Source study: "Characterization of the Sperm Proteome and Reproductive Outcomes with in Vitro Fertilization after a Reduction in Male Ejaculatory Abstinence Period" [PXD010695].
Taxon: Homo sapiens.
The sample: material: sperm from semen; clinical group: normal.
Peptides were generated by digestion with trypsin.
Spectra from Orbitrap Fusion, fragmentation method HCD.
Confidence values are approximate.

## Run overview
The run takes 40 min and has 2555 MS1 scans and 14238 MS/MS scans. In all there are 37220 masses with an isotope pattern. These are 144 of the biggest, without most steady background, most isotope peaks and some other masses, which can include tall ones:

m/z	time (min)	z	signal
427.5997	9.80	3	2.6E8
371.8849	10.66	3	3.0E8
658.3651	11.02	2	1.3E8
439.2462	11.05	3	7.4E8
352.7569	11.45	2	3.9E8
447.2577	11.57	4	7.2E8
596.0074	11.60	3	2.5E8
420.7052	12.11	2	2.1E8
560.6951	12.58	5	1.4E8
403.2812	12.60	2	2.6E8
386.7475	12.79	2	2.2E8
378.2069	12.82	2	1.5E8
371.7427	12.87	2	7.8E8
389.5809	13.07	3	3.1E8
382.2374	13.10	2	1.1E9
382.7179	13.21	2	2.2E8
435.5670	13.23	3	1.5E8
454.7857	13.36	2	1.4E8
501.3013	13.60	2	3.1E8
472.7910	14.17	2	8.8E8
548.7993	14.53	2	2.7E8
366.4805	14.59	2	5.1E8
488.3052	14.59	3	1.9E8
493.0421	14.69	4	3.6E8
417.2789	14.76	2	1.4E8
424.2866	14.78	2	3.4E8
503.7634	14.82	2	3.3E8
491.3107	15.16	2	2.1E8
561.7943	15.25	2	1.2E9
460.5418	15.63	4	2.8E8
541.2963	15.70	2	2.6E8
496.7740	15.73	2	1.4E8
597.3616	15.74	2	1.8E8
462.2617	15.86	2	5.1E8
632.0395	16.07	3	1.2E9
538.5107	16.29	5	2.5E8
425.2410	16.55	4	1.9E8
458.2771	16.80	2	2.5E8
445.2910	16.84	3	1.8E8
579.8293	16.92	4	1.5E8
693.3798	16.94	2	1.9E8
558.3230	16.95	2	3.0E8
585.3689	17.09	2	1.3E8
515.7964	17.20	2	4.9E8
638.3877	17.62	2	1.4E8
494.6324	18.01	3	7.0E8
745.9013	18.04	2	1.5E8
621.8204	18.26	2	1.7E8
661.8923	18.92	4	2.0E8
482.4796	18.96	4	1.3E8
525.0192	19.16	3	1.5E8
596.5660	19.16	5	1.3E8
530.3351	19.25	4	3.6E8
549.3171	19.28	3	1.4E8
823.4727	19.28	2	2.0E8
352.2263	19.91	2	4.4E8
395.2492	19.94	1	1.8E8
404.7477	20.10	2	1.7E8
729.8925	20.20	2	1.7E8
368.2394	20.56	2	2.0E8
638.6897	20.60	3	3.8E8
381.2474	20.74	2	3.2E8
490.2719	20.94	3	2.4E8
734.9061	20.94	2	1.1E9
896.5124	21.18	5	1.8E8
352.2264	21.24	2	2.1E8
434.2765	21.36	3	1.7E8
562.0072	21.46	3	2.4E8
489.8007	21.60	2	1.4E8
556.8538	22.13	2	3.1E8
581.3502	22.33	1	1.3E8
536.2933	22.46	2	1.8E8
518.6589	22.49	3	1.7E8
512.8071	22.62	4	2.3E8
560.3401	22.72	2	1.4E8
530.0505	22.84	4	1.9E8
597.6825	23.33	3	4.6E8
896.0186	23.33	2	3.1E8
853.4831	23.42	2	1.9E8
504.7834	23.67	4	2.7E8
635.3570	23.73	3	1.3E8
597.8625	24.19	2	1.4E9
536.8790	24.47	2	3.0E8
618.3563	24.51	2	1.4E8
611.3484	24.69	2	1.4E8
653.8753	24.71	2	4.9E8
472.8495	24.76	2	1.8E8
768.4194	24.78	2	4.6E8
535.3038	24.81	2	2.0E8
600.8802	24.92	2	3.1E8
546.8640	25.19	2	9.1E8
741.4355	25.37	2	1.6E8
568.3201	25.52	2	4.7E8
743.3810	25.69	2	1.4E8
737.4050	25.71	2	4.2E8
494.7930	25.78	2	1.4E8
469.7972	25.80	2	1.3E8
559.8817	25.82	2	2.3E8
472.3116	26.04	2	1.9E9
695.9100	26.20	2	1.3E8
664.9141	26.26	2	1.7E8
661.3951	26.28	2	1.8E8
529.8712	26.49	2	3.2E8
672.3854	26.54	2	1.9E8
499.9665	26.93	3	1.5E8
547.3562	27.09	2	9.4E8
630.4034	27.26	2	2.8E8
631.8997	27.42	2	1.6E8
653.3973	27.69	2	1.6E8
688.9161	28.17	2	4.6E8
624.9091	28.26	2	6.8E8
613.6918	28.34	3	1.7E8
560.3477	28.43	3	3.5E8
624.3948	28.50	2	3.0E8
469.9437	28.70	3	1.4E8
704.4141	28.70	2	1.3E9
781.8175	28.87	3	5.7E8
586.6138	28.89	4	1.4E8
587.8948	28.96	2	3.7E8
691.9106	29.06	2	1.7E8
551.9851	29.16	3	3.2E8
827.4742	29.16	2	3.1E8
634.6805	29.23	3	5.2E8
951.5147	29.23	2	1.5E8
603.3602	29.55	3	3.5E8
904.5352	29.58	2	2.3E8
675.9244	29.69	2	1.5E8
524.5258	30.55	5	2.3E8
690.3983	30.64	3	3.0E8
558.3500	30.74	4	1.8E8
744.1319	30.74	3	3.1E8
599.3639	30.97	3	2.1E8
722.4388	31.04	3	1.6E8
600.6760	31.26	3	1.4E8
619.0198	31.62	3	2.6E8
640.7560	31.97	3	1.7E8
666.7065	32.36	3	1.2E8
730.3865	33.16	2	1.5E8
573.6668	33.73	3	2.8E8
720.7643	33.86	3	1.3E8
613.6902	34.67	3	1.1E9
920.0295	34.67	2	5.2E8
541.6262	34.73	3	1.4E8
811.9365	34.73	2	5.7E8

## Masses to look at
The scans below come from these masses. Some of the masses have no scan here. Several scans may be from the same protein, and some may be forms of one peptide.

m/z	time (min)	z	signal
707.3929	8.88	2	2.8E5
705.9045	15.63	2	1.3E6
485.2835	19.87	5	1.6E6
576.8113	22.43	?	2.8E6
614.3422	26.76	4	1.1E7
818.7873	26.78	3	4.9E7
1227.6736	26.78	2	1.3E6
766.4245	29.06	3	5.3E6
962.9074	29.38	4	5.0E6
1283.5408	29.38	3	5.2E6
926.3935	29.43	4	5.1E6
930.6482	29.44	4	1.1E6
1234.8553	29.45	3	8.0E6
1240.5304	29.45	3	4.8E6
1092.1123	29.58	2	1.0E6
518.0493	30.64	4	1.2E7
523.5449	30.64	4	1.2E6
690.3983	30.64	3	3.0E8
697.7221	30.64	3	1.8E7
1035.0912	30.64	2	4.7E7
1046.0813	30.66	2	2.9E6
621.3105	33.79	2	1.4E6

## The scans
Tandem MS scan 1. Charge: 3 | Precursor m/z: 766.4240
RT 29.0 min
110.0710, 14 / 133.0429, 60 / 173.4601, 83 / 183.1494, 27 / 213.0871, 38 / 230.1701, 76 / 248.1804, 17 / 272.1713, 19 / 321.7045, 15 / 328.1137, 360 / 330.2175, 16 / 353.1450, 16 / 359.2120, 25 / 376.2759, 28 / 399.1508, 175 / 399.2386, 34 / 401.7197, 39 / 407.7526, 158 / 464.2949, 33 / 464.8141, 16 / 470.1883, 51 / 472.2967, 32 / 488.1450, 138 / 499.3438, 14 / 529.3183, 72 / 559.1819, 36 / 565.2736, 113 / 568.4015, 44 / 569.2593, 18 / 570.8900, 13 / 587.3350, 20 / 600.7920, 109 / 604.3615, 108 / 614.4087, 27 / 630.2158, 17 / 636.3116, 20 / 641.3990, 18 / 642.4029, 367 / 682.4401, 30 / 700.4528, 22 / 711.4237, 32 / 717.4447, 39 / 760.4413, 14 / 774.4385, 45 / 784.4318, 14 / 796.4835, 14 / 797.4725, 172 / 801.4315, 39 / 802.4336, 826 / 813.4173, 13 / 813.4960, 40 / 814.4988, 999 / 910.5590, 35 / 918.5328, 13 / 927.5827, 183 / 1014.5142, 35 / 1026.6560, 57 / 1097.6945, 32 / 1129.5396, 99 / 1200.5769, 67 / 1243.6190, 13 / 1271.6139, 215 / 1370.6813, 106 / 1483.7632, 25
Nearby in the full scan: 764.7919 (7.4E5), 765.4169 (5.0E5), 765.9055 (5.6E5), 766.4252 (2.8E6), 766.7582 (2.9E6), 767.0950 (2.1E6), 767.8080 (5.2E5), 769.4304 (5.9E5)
Fragment assignments: imm. C(cam) at 133.0429, internal PD at 213.0871, intact tag at 230.1701, internal PDD at 328.1137, b1 at 359.2120, internal PDDA at 399.1508, y5-NH3^2+ at 399.2386, y5^2+ at 407.7526, y6^2+ at 464.2949, internal PDDAA at 470.1883, b2 at 472.2967, internal C(cam)PDD at 488.1450, b3 at 529.3183, internal PIK(tmt) at 568.4015, internal PDDAAV at 569.2593, y3-NH3 at 587.3350, y3 at 604.3615, a4 at 614.4087, b4 at 642.4029, internal PIK(tmt)N at 682.4401, y4 at 717.4447, a5 at 774.4385, y5-NH3 at 797.4725, b5 at 802.4336, y5 at 814.4988, y6-NH3 at 910.5590, y6 at 927.5827, b7 at 1014.5142, y7 at 1026.6560, y8 at 1097.6945, b8 at 1129.5396, b9 at 1200.5769, a10 at 1243.6190, b10 at 1271.6139, b11 at 1370.6813, b12 at 1483.7632
Likeliest peptide: (tmt)-ELGIC(cam)PDDAAVIPIK(tmt)NN
Conf.: secure, 99%
Alternative assignments: none

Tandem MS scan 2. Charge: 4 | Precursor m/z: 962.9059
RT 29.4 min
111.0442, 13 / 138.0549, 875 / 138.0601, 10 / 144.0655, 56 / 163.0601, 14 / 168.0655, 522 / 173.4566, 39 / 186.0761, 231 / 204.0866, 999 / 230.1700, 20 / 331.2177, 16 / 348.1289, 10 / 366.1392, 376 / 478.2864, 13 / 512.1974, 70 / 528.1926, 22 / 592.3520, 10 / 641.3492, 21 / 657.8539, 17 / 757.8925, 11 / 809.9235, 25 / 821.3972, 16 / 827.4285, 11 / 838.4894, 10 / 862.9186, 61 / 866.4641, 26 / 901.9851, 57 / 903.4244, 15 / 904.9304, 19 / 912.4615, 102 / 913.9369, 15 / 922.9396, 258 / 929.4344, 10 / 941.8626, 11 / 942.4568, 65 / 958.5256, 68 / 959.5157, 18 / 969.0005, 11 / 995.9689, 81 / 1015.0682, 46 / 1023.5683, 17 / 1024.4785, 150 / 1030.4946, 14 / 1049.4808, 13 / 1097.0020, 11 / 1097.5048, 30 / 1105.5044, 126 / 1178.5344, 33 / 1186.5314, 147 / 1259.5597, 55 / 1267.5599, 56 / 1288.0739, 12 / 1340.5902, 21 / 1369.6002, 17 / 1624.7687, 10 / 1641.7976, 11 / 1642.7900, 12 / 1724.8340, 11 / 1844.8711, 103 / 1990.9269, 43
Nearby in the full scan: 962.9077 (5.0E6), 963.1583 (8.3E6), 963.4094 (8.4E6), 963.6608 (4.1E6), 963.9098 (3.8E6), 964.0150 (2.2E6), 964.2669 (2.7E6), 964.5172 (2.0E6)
Fragment assignments: HexNAc fragment oxonium at 138.0549, HexNAc fragment oxonium at 144.0655, HexNAc-2H2O oxonium at 168.0655, HexNAc-H2O oxonium at 186.0761, HexNAc oxonium at 204.0866, intact tag at 230.1700, b1 at 331.2177, HexHexNAc oxonium at 366.1392, b2 at 478.2864, HexHexNAcFuc oxonium at 512.1974, Hex2HexNAc oxonium at 528.1926, b3 at 641.3492, Y0^2+ at 821.3972, b4 at 827.4285, Y1^2+ at 922.9396, b5 at 942.4568, Y1+Fuc^2+ at 995.9689, Y2^2+ at 1024.4785, Y2+Fuc^2+ at 1097.5048, Y3^2+ at 1105.5044, Y4^2+ at 1186.5314, Y5^2+ at 1267.5599, Y0 at 1641.7976, Y0 13C at 1642.7900, Y1 at 1844.8711, Y1+Fuc at 1990.9269
Likeliest peptide: (tmt)-TFYWDFYTNR, glycosylated (about 2206 Da of glycan, composition uncertain), taking the precursor as the M+1 isotope peak
Conf.: probable, 90%
Alternative assignments: none

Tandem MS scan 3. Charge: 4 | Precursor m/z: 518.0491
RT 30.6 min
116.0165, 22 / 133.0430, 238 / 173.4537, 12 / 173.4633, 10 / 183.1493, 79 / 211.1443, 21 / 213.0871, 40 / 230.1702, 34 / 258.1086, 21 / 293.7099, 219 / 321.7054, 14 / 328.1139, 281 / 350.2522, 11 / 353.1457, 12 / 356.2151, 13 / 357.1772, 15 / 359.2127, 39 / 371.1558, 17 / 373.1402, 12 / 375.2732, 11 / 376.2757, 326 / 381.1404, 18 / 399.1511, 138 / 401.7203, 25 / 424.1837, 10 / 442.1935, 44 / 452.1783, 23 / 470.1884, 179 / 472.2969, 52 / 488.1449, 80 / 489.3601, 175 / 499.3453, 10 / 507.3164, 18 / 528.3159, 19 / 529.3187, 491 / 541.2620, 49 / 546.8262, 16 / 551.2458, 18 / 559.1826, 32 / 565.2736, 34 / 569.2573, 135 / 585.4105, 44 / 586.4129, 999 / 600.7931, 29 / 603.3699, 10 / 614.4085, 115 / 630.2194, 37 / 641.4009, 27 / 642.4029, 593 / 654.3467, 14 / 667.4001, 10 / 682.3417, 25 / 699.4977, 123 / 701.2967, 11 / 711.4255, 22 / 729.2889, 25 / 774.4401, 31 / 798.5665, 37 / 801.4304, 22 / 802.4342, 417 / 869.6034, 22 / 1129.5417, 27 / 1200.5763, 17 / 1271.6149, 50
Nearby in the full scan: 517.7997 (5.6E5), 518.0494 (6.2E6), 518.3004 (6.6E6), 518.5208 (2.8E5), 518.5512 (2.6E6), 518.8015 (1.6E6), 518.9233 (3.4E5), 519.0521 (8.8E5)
Compared with scan 1, this peptide measures about 228.08 Da lighter. Shared peaks include that scan's b1, b2, b3, b4, b5, b8, b9 and b10. Shifted by that mass, divided by the ion's charge: scan 1's y3 to 376.2757 (y1 here), y4 to 489.3601 (y2 here), y5 to 586.4129 (y3 here), y5^2+ to 293.7099 (y3^2+ here), y6 to 699.4977 (y4 here).
Fragment assignments: imm. C(cam) at 133.0430, internal IP-CO at 183.1493, internal IP at 211.1443, internal PD at 213.0871, intact tag at 230.1702, internal DAA at 258.1086, y3^2+ at 293.7099, internal PDD at 328.1139, y4^2+ at 350.2522, internal DAAV at 357.1772, b1 at 359.2127, y1 at 376.2757, internal PDDA at 399.1511, internal PDDAA at 470.1884, b2 at 472.2969, internal C(cam)PDD at 488.1449, y2 at 489.3601, b3 at 529.3187, internal PDDAAV at 569.2573, y3 at 586.4129, a4 at 614.4085, b4 at 642.4029, y4 at 699.4977, a5 at 774.4401, y5 at 798.5665, b5 at 802.4342, y6 at 869.6034, b8 at 1129.5417, b9 at 1200.5763, b10 at 1271.6149
Likeliest peptide: (tmt)-ELGIC(cam)PDDAAVIPIK(tmt)
Conf.: secure, 99%
Alternative assignments: none

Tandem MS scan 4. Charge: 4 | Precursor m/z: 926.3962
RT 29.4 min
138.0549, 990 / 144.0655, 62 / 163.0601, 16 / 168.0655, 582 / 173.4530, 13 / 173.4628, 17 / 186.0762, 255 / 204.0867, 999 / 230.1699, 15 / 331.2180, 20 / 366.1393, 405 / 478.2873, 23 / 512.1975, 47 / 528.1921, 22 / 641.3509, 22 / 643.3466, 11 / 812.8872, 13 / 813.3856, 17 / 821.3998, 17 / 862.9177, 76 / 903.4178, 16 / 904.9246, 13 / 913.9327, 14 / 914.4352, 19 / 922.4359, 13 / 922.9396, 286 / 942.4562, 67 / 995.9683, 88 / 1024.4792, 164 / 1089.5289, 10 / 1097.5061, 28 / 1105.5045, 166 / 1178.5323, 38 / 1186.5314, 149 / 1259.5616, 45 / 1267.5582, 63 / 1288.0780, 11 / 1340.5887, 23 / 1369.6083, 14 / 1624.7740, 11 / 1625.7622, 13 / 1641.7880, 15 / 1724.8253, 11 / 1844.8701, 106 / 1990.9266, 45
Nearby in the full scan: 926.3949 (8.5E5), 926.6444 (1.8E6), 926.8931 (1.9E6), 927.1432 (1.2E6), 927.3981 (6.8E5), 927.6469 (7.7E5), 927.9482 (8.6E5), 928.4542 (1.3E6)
Fragment assignments: HexNAc fragment oxonium at 138.0549, HexNAc fragment oxonium at 144.0655, HexNAc-2H2O oxonium at 168.0655, HexNAc-H2O oxonium at 186.0762, HexNAc oxonium at 204.0867, intact tag at 230.1699, b1 at 331.2180, HexHexNAc oxonium at 366.1393, b2 at 478.2873, HexHexNAcFuc oxonium at 512.1975, Hex2HexNAc oxonium at 528.1921, b3 at 641.3509, Y0^2+ at 821.3998, Y1^2+ at 922.9396, b5 at 942.4562, Y1+Fuc^2+ at 995.9683, Y2^2+ at 1024.4792, b6 at 1089.5289, Y2+Fuc^2+ at 1097.5061, Y3^2+ at 1105.5045, Y4^2+ at 1186.5314, Y5^2+ at 1267.5582, Y0 at 1641.7880, Y1 at 1844.8701, Y1+Fuc at 1990.9266
Likeliest peptide: (tmt)-TFYWDFYTNR with an N-glycan of about 2061 Da, composition not settled
Conf.: probable, 90%
Alternative assignments: none

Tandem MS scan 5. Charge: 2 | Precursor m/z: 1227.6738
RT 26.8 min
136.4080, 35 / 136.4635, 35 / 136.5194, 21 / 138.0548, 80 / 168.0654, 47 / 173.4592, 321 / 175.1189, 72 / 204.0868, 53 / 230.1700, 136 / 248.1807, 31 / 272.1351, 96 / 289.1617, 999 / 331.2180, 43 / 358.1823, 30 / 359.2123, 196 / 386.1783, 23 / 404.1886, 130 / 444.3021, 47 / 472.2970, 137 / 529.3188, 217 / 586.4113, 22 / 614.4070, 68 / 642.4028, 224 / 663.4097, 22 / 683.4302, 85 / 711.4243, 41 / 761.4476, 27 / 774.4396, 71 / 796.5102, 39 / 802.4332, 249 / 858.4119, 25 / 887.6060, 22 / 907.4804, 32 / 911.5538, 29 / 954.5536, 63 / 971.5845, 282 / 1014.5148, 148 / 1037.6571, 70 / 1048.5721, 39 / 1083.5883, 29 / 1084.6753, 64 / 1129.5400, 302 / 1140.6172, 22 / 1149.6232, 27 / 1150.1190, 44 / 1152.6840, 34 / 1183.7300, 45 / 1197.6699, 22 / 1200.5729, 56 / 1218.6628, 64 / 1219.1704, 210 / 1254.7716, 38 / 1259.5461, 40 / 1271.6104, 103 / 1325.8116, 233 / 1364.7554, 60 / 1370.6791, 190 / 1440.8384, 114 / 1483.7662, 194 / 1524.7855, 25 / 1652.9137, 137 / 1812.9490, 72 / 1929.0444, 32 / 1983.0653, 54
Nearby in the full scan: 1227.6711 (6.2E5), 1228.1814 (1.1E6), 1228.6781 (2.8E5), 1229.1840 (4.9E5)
Against scan 1, the neutral mass is about 157.08 Da heavier. Recurring here: scan 1's b4, b5, b7, b8, b9, b10, b11 and b12. Shifted by that mass: that scan's y3 to 761.4476 (y4 here), y5 to 971.5845 (y6 here), y6 to 1084.6753 (y7 here), y7 to 1183.7300 (y8 here), y8 to 1254.7716 (y9 here).
Fragment assignments: y1 at 175.1189, intact tag at 230.1700, y2-NH3 at 272.1351, y2 at 289.1617, a1 at 331.2180, b1 at 359.2123, y3-H2O at 386.1783, y3 at 404.1886, a2 at 444.3021, b2 at 472.2970, b3 at 529.3188, a4 at 614.4070, b4 at 642.4028, y10^2+ at 663.4097, internal PIK(tmt)N(deam) at 683.4302, y4 at 761.4476, a5 at 774.4396, b5 at 802.4332, y6-NH3 at 954.5536, y6 at 971.5845, b7 at 1014.5148, y17^2+ at 1048.5721, b16^2+ at 1083.5883, y7 at 1084.6753, b8 at 1129.5400, b17^2+ at 1140.6172, y8 at 1183.7300, b9 at 1200.5729, precursor-H2O^2+ at 1218.6628, precursor-NH3^2+ at 1219.1704, y9 at 1254.7716, b10 at 1271.6104, y10 at 1325.8116, b11 at 1370.6791, y11 at 1440.8384, b12 at 1483.7662, y13 at 1652.9137, y14 at 1812.9490, y16 at 1983.0653
Likeliest peptide: (tmt)-ELGIC(cam)PDDAAVIPIK(tmt)N(deam)NR
Conf.: secure, 99%
Alternative assignments: none

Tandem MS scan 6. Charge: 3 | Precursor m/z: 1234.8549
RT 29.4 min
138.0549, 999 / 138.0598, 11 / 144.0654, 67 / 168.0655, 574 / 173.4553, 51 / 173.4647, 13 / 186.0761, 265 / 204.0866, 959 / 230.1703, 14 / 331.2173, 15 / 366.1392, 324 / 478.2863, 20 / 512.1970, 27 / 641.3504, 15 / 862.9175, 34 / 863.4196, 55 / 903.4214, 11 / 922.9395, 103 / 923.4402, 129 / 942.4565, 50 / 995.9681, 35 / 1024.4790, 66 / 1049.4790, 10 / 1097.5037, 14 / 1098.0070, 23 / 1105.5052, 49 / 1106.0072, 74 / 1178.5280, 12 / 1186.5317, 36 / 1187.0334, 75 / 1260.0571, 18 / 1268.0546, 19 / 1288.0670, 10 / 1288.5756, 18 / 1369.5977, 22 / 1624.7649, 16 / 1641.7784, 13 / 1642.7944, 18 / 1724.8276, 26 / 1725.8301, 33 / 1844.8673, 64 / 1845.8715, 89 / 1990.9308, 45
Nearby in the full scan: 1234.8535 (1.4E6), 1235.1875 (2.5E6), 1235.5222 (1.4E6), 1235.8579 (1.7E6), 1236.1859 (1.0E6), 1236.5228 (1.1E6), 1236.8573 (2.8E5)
Fragment assignments: HexNAc fragment oxonium at 138.0549, HexNAc fragment oxonium at 144.0654, HexNAc-2H2O oxonium at 168.0655, HexNAc-H2O oxonium at 186.0761, HexNAc oxonium at 204.0866, intact tag at 230.1703, b1 at 331.2173, HexHexNAc oxonium at 366.1392, b2 at 478.2863, HexHexNAcFuc oxonium at 512.1970, b3 at 641.3504, Y1^2+ at 922.9395, Y1^2+ 13C at 923.4402, b5 at 942.4565, Y1+Fuc^2+ at 995.9681, Y2^2+ at 1024.4790, Y2+Fuc^2+ at 1097.5037, Y2+Fuc^2+ 13C at 1098.0070, Y3^2+ at 1105.5052, Y3^2+ 13C at 1106.0072, Y4^2+ at 1186.5317, Y4^2+ 13C at 1187.0334, Y0 at 1641.7784, Y0 13C at 1642.7944, Y1 at 1844.8673, Y1 13C at 1845.8715, Y1+Fuc at 1990.9308
Likeliest peptide: (tmt)-TFYWDFYTNR with an N-glycan of about 2061 Da, composition not settled
Conf.: probable, 90%
Alternative assignments: none

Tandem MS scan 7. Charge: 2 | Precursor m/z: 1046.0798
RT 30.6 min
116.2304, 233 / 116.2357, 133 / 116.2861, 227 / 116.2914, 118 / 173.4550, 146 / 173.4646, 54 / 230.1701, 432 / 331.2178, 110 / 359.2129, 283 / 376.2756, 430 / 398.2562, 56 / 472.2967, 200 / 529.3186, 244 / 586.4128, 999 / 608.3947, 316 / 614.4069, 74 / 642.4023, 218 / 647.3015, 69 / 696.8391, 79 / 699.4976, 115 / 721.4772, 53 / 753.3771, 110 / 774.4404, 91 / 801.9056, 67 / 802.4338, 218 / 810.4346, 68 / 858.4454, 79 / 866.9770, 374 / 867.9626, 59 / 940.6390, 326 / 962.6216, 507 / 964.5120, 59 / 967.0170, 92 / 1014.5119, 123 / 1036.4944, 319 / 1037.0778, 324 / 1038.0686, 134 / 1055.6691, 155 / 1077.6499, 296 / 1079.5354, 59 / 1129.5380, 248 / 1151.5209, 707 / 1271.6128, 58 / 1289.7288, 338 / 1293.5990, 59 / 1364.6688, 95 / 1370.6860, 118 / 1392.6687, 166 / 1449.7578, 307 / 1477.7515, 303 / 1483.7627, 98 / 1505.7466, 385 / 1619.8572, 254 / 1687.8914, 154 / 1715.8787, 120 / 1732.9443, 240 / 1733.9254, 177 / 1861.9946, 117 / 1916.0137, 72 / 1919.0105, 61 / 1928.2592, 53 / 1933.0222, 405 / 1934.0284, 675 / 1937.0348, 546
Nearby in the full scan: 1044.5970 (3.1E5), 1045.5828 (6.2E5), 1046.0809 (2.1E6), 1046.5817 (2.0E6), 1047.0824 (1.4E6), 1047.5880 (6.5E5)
Compared with scan 3, the neutral mass is about 21.98 Da heavier. Shared peaks include that scan's b1, b2, b3, b4, b5, y1, y3 and y4. Moved by the same mass: that scan's b8 to 1151.5209, b10 to 1293.5990.
Fragment assignments: intact tag at 230.1701, a1 at 331.2178, b1 at 359.2129, y1 at 376.2756, b2 at 472.2967, b3 at 529.3186, y3 at 586.4128, a4 at 614.4069, b4 at 642.4023, y4 at 699.4976, a5 at 774.4404, b5 at 802.4338, y13^2+ at 810.4346, y14^2+ at 866.9770, y7 at 940.6390, b7 at 1036.4944, precursor-H2O^2+ at 1037.0778, y8 at 1055.6691, b8 at 1151.5209, y10 at 1289.7288, b10 at 1293.5990, a11 at 1364.6688, b11 at 1392.6687, y11 at 1449.7578, a12 at 1477.7515, b12 at 1505.7466, y13 at 1619.8572, a14 at 1687.8914, b14 at 1715.8787, y14 at 1732.9443
Likeliest peptide: (tmt)-ELGIC(cam)PDDAAVIPIK(tmt) with a sodium ion in place of a proton (+21.982 Da) (unlocalised)
Conf.: probable, 90%
Alternative assignments: none

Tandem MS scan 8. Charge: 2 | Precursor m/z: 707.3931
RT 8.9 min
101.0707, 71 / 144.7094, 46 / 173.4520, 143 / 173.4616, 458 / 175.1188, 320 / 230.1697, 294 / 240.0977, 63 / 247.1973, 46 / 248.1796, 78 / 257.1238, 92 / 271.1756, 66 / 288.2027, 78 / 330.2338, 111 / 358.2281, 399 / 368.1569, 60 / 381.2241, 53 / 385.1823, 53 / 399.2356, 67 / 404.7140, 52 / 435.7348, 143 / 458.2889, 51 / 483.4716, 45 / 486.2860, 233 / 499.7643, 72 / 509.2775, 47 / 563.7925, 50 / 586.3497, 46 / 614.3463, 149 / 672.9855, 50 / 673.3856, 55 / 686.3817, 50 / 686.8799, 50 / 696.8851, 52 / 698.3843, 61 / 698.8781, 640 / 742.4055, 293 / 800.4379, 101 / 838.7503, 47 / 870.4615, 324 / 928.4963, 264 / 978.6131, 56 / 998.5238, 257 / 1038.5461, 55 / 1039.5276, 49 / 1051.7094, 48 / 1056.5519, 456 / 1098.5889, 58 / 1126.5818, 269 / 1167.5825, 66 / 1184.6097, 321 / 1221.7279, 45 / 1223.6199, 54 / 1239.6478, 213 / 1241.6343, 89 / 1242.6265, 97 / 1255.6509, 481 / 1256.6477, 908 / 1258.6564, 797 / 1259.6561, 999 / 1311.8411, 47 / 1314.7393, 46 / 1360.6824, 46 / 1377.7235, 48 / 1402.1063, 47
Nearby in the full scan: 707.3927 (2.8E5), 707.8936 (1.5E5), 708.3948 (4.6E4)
Fragment assignments: imm. Q at 101.0707, y1 at 175.1188, intact tag at 230.1697, internal QQ at 257.1238, y2-NH3 at 271.1756, y2 at 288.2027, a1 at 330.2338, b1 at 358.2281, internal QQQ at 385.1823, y3-NH3 at 399.2356, a2 at 458.2889, b2 at 486.2860, a3 at 586.3497, b3 at 614.3463, precursor-H2O^2+ at 698.3843, precursor-NH3^2+ at 698.8781, b4 at 742.4055, y6 at 800.4379, b5 at 870.4615, y7 at 928.4963, b6 at 998.5238, y8-NH3 at 1039.5276, y8 at 1056.5519, a7 at 1098.5889, b7 at 1126.5818
Likeliest peptide: (tmt)-QQQQQQQLR
Conf.: secure, 99%
Alternative assignments: none

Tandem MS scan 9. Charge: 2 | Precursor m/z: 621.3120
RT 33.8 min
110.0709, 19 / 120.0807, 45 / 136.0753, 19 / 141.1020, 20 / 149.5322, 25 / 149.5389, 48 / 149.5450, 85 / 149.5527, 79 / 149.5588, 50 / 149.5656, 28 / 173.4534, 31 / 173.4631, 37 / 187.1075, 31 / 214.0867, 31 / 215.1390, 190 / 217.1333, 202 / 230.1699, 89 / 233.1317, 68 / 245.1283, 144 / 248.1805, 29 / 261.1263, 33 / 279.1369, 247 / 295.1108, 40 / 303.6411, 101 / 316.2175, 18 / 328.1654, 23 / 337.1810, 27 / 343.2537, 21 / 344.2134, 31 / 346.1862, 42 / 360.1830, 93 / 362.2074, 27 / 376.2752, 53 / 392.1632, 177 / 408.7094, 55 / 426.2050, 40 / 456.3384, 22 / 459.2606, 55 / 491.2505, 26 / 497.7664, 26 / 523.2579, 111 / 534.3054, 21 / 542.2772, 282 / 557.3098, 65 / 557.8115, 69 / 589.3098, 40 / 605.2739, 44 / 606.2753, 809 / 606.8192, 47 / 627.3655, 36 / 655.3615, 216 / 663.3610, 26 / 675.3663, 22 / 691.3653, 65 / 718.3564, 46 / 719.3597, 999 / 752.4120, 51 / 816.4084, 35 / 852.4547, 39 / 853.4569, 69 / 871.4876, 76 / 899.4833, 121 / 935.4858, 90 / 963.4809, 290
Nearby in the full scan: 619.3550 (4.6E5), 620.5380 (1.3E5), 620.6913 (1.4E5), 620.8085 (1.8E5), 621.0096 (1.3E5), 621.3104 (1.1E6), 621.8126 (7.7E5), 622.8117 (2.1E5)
Fragment assignments: imm. F at 120.0807, y2-CH4SO at 215.1390, internal PF-CO at 217.1333, intact tag at 230.1699, internal PF at 245.1283, y2-H2O at 261.1263, y2 at 279.1369, internal FM(ox) at 295.1108, a1 at 316.2175, b1 at 344.2134, y3-CH4SO at 362.2074, internal PFM(ox) at 392.1632, y3 at 426.2050, y4-CH4SO at 459.2606, b2 at 491.2505, y4 at 523.2579, b3-CH4SO at 542.2772, precursor-CH4SO^2+ at 589.3098, b3 at 606.2753, b4-CH4SO at 655.3615, a4 at 691.3653, b4 at 719.3597, b5-CH4SO at 752.4120, b5 at 816.4084, b6-CH4SO at 899.4833, a6 at 935.4858, b6 at 963.4809
Likeliest peptide: (tmt)-NM(ox)DLPFM(ox)L
Conf.: secure, 99%
Alternative assignments: none

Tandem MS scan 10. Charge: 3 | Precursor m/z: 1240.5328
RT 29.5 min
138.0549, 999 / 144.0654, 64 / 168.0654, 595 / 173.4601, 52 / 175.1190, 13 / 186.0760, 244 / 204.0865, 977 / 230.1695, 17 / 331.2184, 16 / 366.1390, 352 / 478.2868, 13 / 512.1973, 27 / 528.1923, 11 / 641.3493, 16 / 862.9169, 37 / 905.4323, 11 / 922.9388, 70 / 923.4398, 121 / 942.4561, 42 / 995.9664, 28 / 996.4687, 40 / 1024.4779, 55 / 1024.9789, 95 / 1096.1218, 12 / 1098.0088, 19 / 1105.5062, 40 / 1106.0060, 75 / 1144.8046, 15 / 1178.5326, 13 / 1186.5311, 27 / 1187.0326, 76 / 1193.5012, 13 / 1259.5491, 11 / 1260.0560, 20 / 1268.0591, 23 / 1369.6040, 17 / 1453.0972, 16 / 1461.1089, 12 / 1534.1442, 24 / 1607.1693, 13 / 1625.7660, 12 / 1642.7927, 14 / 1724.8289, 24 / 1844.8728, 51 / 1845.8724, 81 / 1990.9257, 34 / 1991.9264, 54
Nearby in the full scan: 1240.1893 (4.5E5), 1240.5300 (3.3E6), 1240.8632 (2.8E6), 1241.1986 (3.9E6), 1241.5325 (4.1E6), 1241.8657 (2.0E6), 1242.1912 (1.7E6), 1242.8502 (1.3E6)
Fragment assignments: HexNAc fragment oxonium at 138.0549, HexNAc fragment oxonium at 144.0654, HexNAc-2H2O oxonium at 168.0654, y1 at 175.1190, HexNAc-H2O oxonium at 186.0760, HexNAc oxonium at 204.0865, intact tag at 230.1695, b1 at 331.2184, HexHexNAc oxonium at 366.1390, b2 at 478.2868, HexHexNAcFuc oxonium at 512.1973, Hex2HexNAc oxonium at 528.1923, b3 at 641.3493, Y1^2+ at 922.9388, Y1^2+ 13C at 923.4398, b5 at 942.4561, Y1+Fuc^2+ at 995.9664, Y1+Fuc^2+ 13C at 996.4687, Y2^2+ at 1024.4779, Y2^2+ 13C at 1024.9789, Y3^2+ at 1105.5062, Y3^2+ 13C at 1106.0060, Y4^2+ at 1186.5311, Y1 at 1844.8728, Y1 13C at 1845.8724, Y1+Fuc at 1990.9257, Y1+Fuc 13C at 1991.9264
Likeliest peptide: (tmt)-TFYWDFYTNR plus an N-glycan near 2077 Da; its composition is open, taking the precursor as the M+1 isotope peak
Conf.: probable, 90%
Alternative assignments: none

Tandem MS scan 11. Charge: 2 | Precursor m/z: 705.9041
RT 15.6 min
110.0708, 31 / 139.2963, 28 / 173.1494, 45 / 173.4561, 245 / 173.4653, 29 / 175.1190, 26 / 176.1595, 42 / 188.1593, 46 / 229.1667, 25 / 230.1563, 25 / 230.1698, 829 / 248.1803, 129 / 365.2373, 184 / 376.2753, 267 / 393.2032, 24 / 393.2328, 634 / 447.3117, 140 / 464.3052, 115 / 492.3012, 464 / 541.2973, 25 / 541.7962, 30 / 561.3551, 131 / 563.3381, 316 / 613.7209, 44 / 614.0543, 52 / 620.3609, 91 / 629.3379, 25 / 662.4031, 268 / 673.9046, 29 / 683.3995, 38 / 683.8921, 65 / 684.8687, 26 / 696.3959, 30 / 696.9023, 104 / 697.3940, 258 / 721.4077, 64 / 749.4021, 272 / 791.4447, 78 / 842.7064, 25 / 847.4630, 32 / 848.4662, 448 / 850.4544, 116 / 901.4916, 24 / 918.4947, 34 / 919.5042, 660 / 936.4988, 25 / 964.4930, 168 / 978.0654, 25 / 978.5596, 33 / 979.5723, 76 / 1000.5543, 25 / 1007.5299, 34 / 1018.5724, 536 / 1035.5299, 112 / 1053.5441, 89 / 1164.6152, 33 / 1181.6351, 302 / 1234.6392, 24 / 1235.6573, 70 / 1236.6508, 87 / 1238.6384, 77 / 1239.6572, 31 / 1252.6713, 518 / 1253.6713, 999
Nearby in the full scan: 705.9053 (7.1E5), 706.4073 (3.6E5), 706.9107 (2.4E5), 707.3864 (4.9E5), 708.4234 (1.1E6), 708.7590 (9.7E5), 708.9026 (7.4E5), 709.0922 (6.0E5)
Fragment assignments: intact tag at 230.1698, a1 at 365.2373, y1 at 376.2753, b1 at 393.2328, y2 at 447.3117, a2 at 464.3052, b2 at 492.3012, y3 at 561.3551, b3 at 563.3381, b4 at 620.3609, y4 at 662.4031, precursor-H2O^2+ at 696.9023, precursor-NH3^2+ at 697.3940, a5 at 721.4077, b5 at 749.4021, y5 at 791.4447, y6 at 848.4662, b6 at 850.4544, y7-H2O at 901.4916, y7 at 919.5042, a7 at 936.4988, b7 at 964.4930, y8-H2O at 1000.5543, a8 at 1007.5299, y8 at 1018.5724, b8 at 1035.5299
Likeliest peptide: (tmt)-YVAGETNAK(tmt)
Conf.: secure, 99%
Alternative assignments: none

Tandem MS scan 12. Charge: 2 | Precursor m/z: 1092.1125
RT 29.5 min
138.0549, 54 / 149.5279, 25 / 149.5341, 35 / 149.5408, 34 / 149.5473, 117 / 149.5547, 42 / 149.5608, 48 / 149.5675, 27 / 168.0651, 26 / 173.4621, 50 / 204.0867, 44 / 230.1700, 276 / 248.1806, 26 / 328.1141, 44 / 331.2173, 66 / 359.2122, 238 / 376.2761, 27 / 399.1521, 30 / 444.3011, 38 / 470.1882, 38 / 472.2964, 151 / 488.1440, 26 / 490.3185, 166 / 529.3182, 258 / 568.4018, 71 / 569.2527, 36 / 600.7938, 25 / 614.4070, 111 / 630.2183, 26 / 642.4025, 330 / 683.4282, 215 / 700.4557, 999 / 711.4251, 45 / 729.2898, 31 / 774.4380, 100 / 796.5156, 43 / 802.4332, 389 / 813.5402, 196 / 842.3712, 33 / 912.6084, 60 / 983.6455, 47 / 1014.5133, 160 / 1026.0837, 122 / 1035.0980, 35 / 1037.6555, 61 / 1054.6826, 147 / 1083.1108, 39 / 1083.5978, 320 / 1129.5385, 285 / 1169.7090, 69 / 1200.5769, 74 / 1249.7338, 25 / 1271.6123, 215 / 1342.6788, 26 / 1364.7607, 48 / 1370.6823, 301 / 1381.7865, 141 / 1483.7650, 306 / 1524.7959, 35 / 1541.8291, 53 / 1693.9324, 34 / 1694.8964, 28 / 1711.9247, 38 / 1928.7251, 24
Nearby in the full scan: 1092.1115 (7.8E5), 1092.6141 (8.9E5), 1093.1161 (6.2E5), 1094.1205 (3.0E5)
Compared with scan 1, this peptide measures about 114.04 Da lighter. The peaks in common include that scan's b4, b5, b7, b8, b9, b10, b11 and b12. Moved by the same mass: that scan's y3 to 490.3185 (y2 here), y5 to 700.4557 (y4 here), y6 to 813.5402 (y5 here), y7 to 912.6084 (y6 here), y8 to 983.6455 (y7 here).
Fragment assignments: intact tag at 230.1700, internal PDD at 328.1141, a1 at 331.2173, b1 at 359.2122, internal PDDA at 399.1521, a2 at 444.3011, internal PDDAA at 470.1882, b2 at 472.2964, internal C(cam)PDD at 488.1440, y2 at 490.3185, b3 at 529.3182, internal PIK(tmt) at 568.4018, internal PDDAAV at 569.2527, a4 at 614.4070, b4 at 642.4025, y4-NH3 at 683.4282, y4 at 700.4557, a5 at 774.4380, y5-NH3 at 796.5156, b5 at 802.4332, y5 at 813.5402, y6 at 912.6084, y7 at 983.6455, b7 at 1014.5133, b15^2+ at 1026.0837, y8-NH3 at 1037.6555, y8 at 1054.6826, precursor-H2O^2+ at 1083.1108, precursor-NH3^2+ at 1083.5978, b8 at 1129.5385, y9 at 1169.7090, b9 at 1200.5769, b10 at 1271.6123, a11 at 1342.6788, y11-NH3 at 1364.7607, b11 at 1370.6823, y11 at 1381.7865, b12 at 1483.7650, y12-NH3 at 1524.7959, y12 at 1541.8291, y14-NH3 at 1694.8964, y14 at 1711.9247
Likeliest peptide: (tmt)-ELGIC(cam)PDDAAVIPIK(tmt)N
Conf.: secure, 99%
Alternative assignments: none

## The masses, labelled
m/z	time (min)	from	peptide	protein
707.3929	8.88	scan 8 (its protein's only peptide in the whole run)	(tmt)-QQQQQQQLR	TIMM10B (or a close relative) (rests on one peptide)
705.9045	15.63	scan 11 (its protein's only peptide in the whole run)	(tmt)-YVAGETNAK(tmt)	FAM114A2 (rests on one peptide)
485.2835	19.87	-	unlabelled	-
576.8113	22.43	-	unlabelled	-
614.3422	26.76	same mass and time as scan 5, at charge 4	(tmt)-ELGIC(cam)PDDAAVIPIK(tmt)N(deam)NR	PIP
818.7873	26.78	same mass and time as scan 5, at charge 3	(tmt)-ELGIC(cam)PDDAAVIPIK(tmt)N(deam)NR	PIP
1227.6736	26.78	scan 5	(tmt)-ELGIC(cam)PDDAAVIPIK(tmt)N(deam)NR	PIP
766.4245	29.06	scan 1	(tmt)-ELGIC(cam)PDDAAVIPIK(tmt)NN	PIP
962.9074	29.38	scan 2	(tmt)-TFYWDFYTNR with an N-glycan of about 2206 Da, composition not settled, taking the precursor as the M+1 isotope peak	PIP
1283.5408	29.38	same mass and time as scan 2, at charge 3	(tmt)-TFYWDFYTNR with an N-glycan of about 2206 Da, composition not settled, taking the precursor as the M+1 isotope peak	PIP
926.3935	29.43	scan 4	(tmt)-TFYWDFYTNR, glycosylated (about 2061 Da of glycan, composition uncertain)	PIP
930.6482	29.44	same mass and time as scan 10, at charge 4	(tmt)-TFYWDFYTNR plus an N-glycan near 2077 Da; its composition is open, taking the precursor as the M+1 isotope peak	PIP
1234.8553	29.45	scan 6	(tmt)-TFYWDFYTNR, glycosylated (about 2061 Da of glycan, composition uncertain)	PIP
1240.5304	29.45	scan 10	(tmt)-TFYWDFYTNR with an N-glycan of about 2077 Da, composition not settled, taking the precursor as the M+1 isotope peak	PIP
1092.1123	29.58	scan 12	(tmt)-ELGIC(cam)PDDAAVIPIK(tmt)N	PIP
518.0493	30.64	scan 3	(tmt)-ELGIC(cam)PDDAAVIPIK(tmt)	PIP
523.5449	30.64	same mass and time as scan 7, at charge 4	(tmt)-ELGIC(cam)PDDAAVIPIK(tmt) plus a sodium ion in place of a proton (+21.982 Da), site not determined	PIP
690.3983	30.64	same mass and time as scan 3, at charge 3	(tmt)-ELGIC(cam)PDDAAVIPIK(tmt)	PIP
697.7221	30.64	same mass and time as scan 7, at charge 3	(tmt)-ELGIC(cam)PDDAAVIPIK(tmt) with a sodium ion in place of a proton (+21.982 Da) (unlocalised)	PIP
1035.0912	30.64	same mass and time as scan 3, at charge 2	(tmt)-ELGIC(cam)PDDAAVIPIK(tmt)	PIP
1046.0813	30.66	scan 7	(tmt)-ELGIC(cam)PDDAAVIPIK(tmt) with a sodium ion in place of a proton (+21.982 Da) (unlocalised)	PIP
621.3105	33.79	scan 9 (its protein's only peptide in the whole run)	(tmt)-NM(ox)DLPFM(ox)L	RSPH9 (rests on one peptide)

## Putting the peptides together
- Scans 1, 2, 3, 4, 5, 6, 7, 10 and 12: 5 peptides of Prolactin-inducible protein (PIP, P12273). These scans cover residues 97-106 and 119-136 of its 146 residues.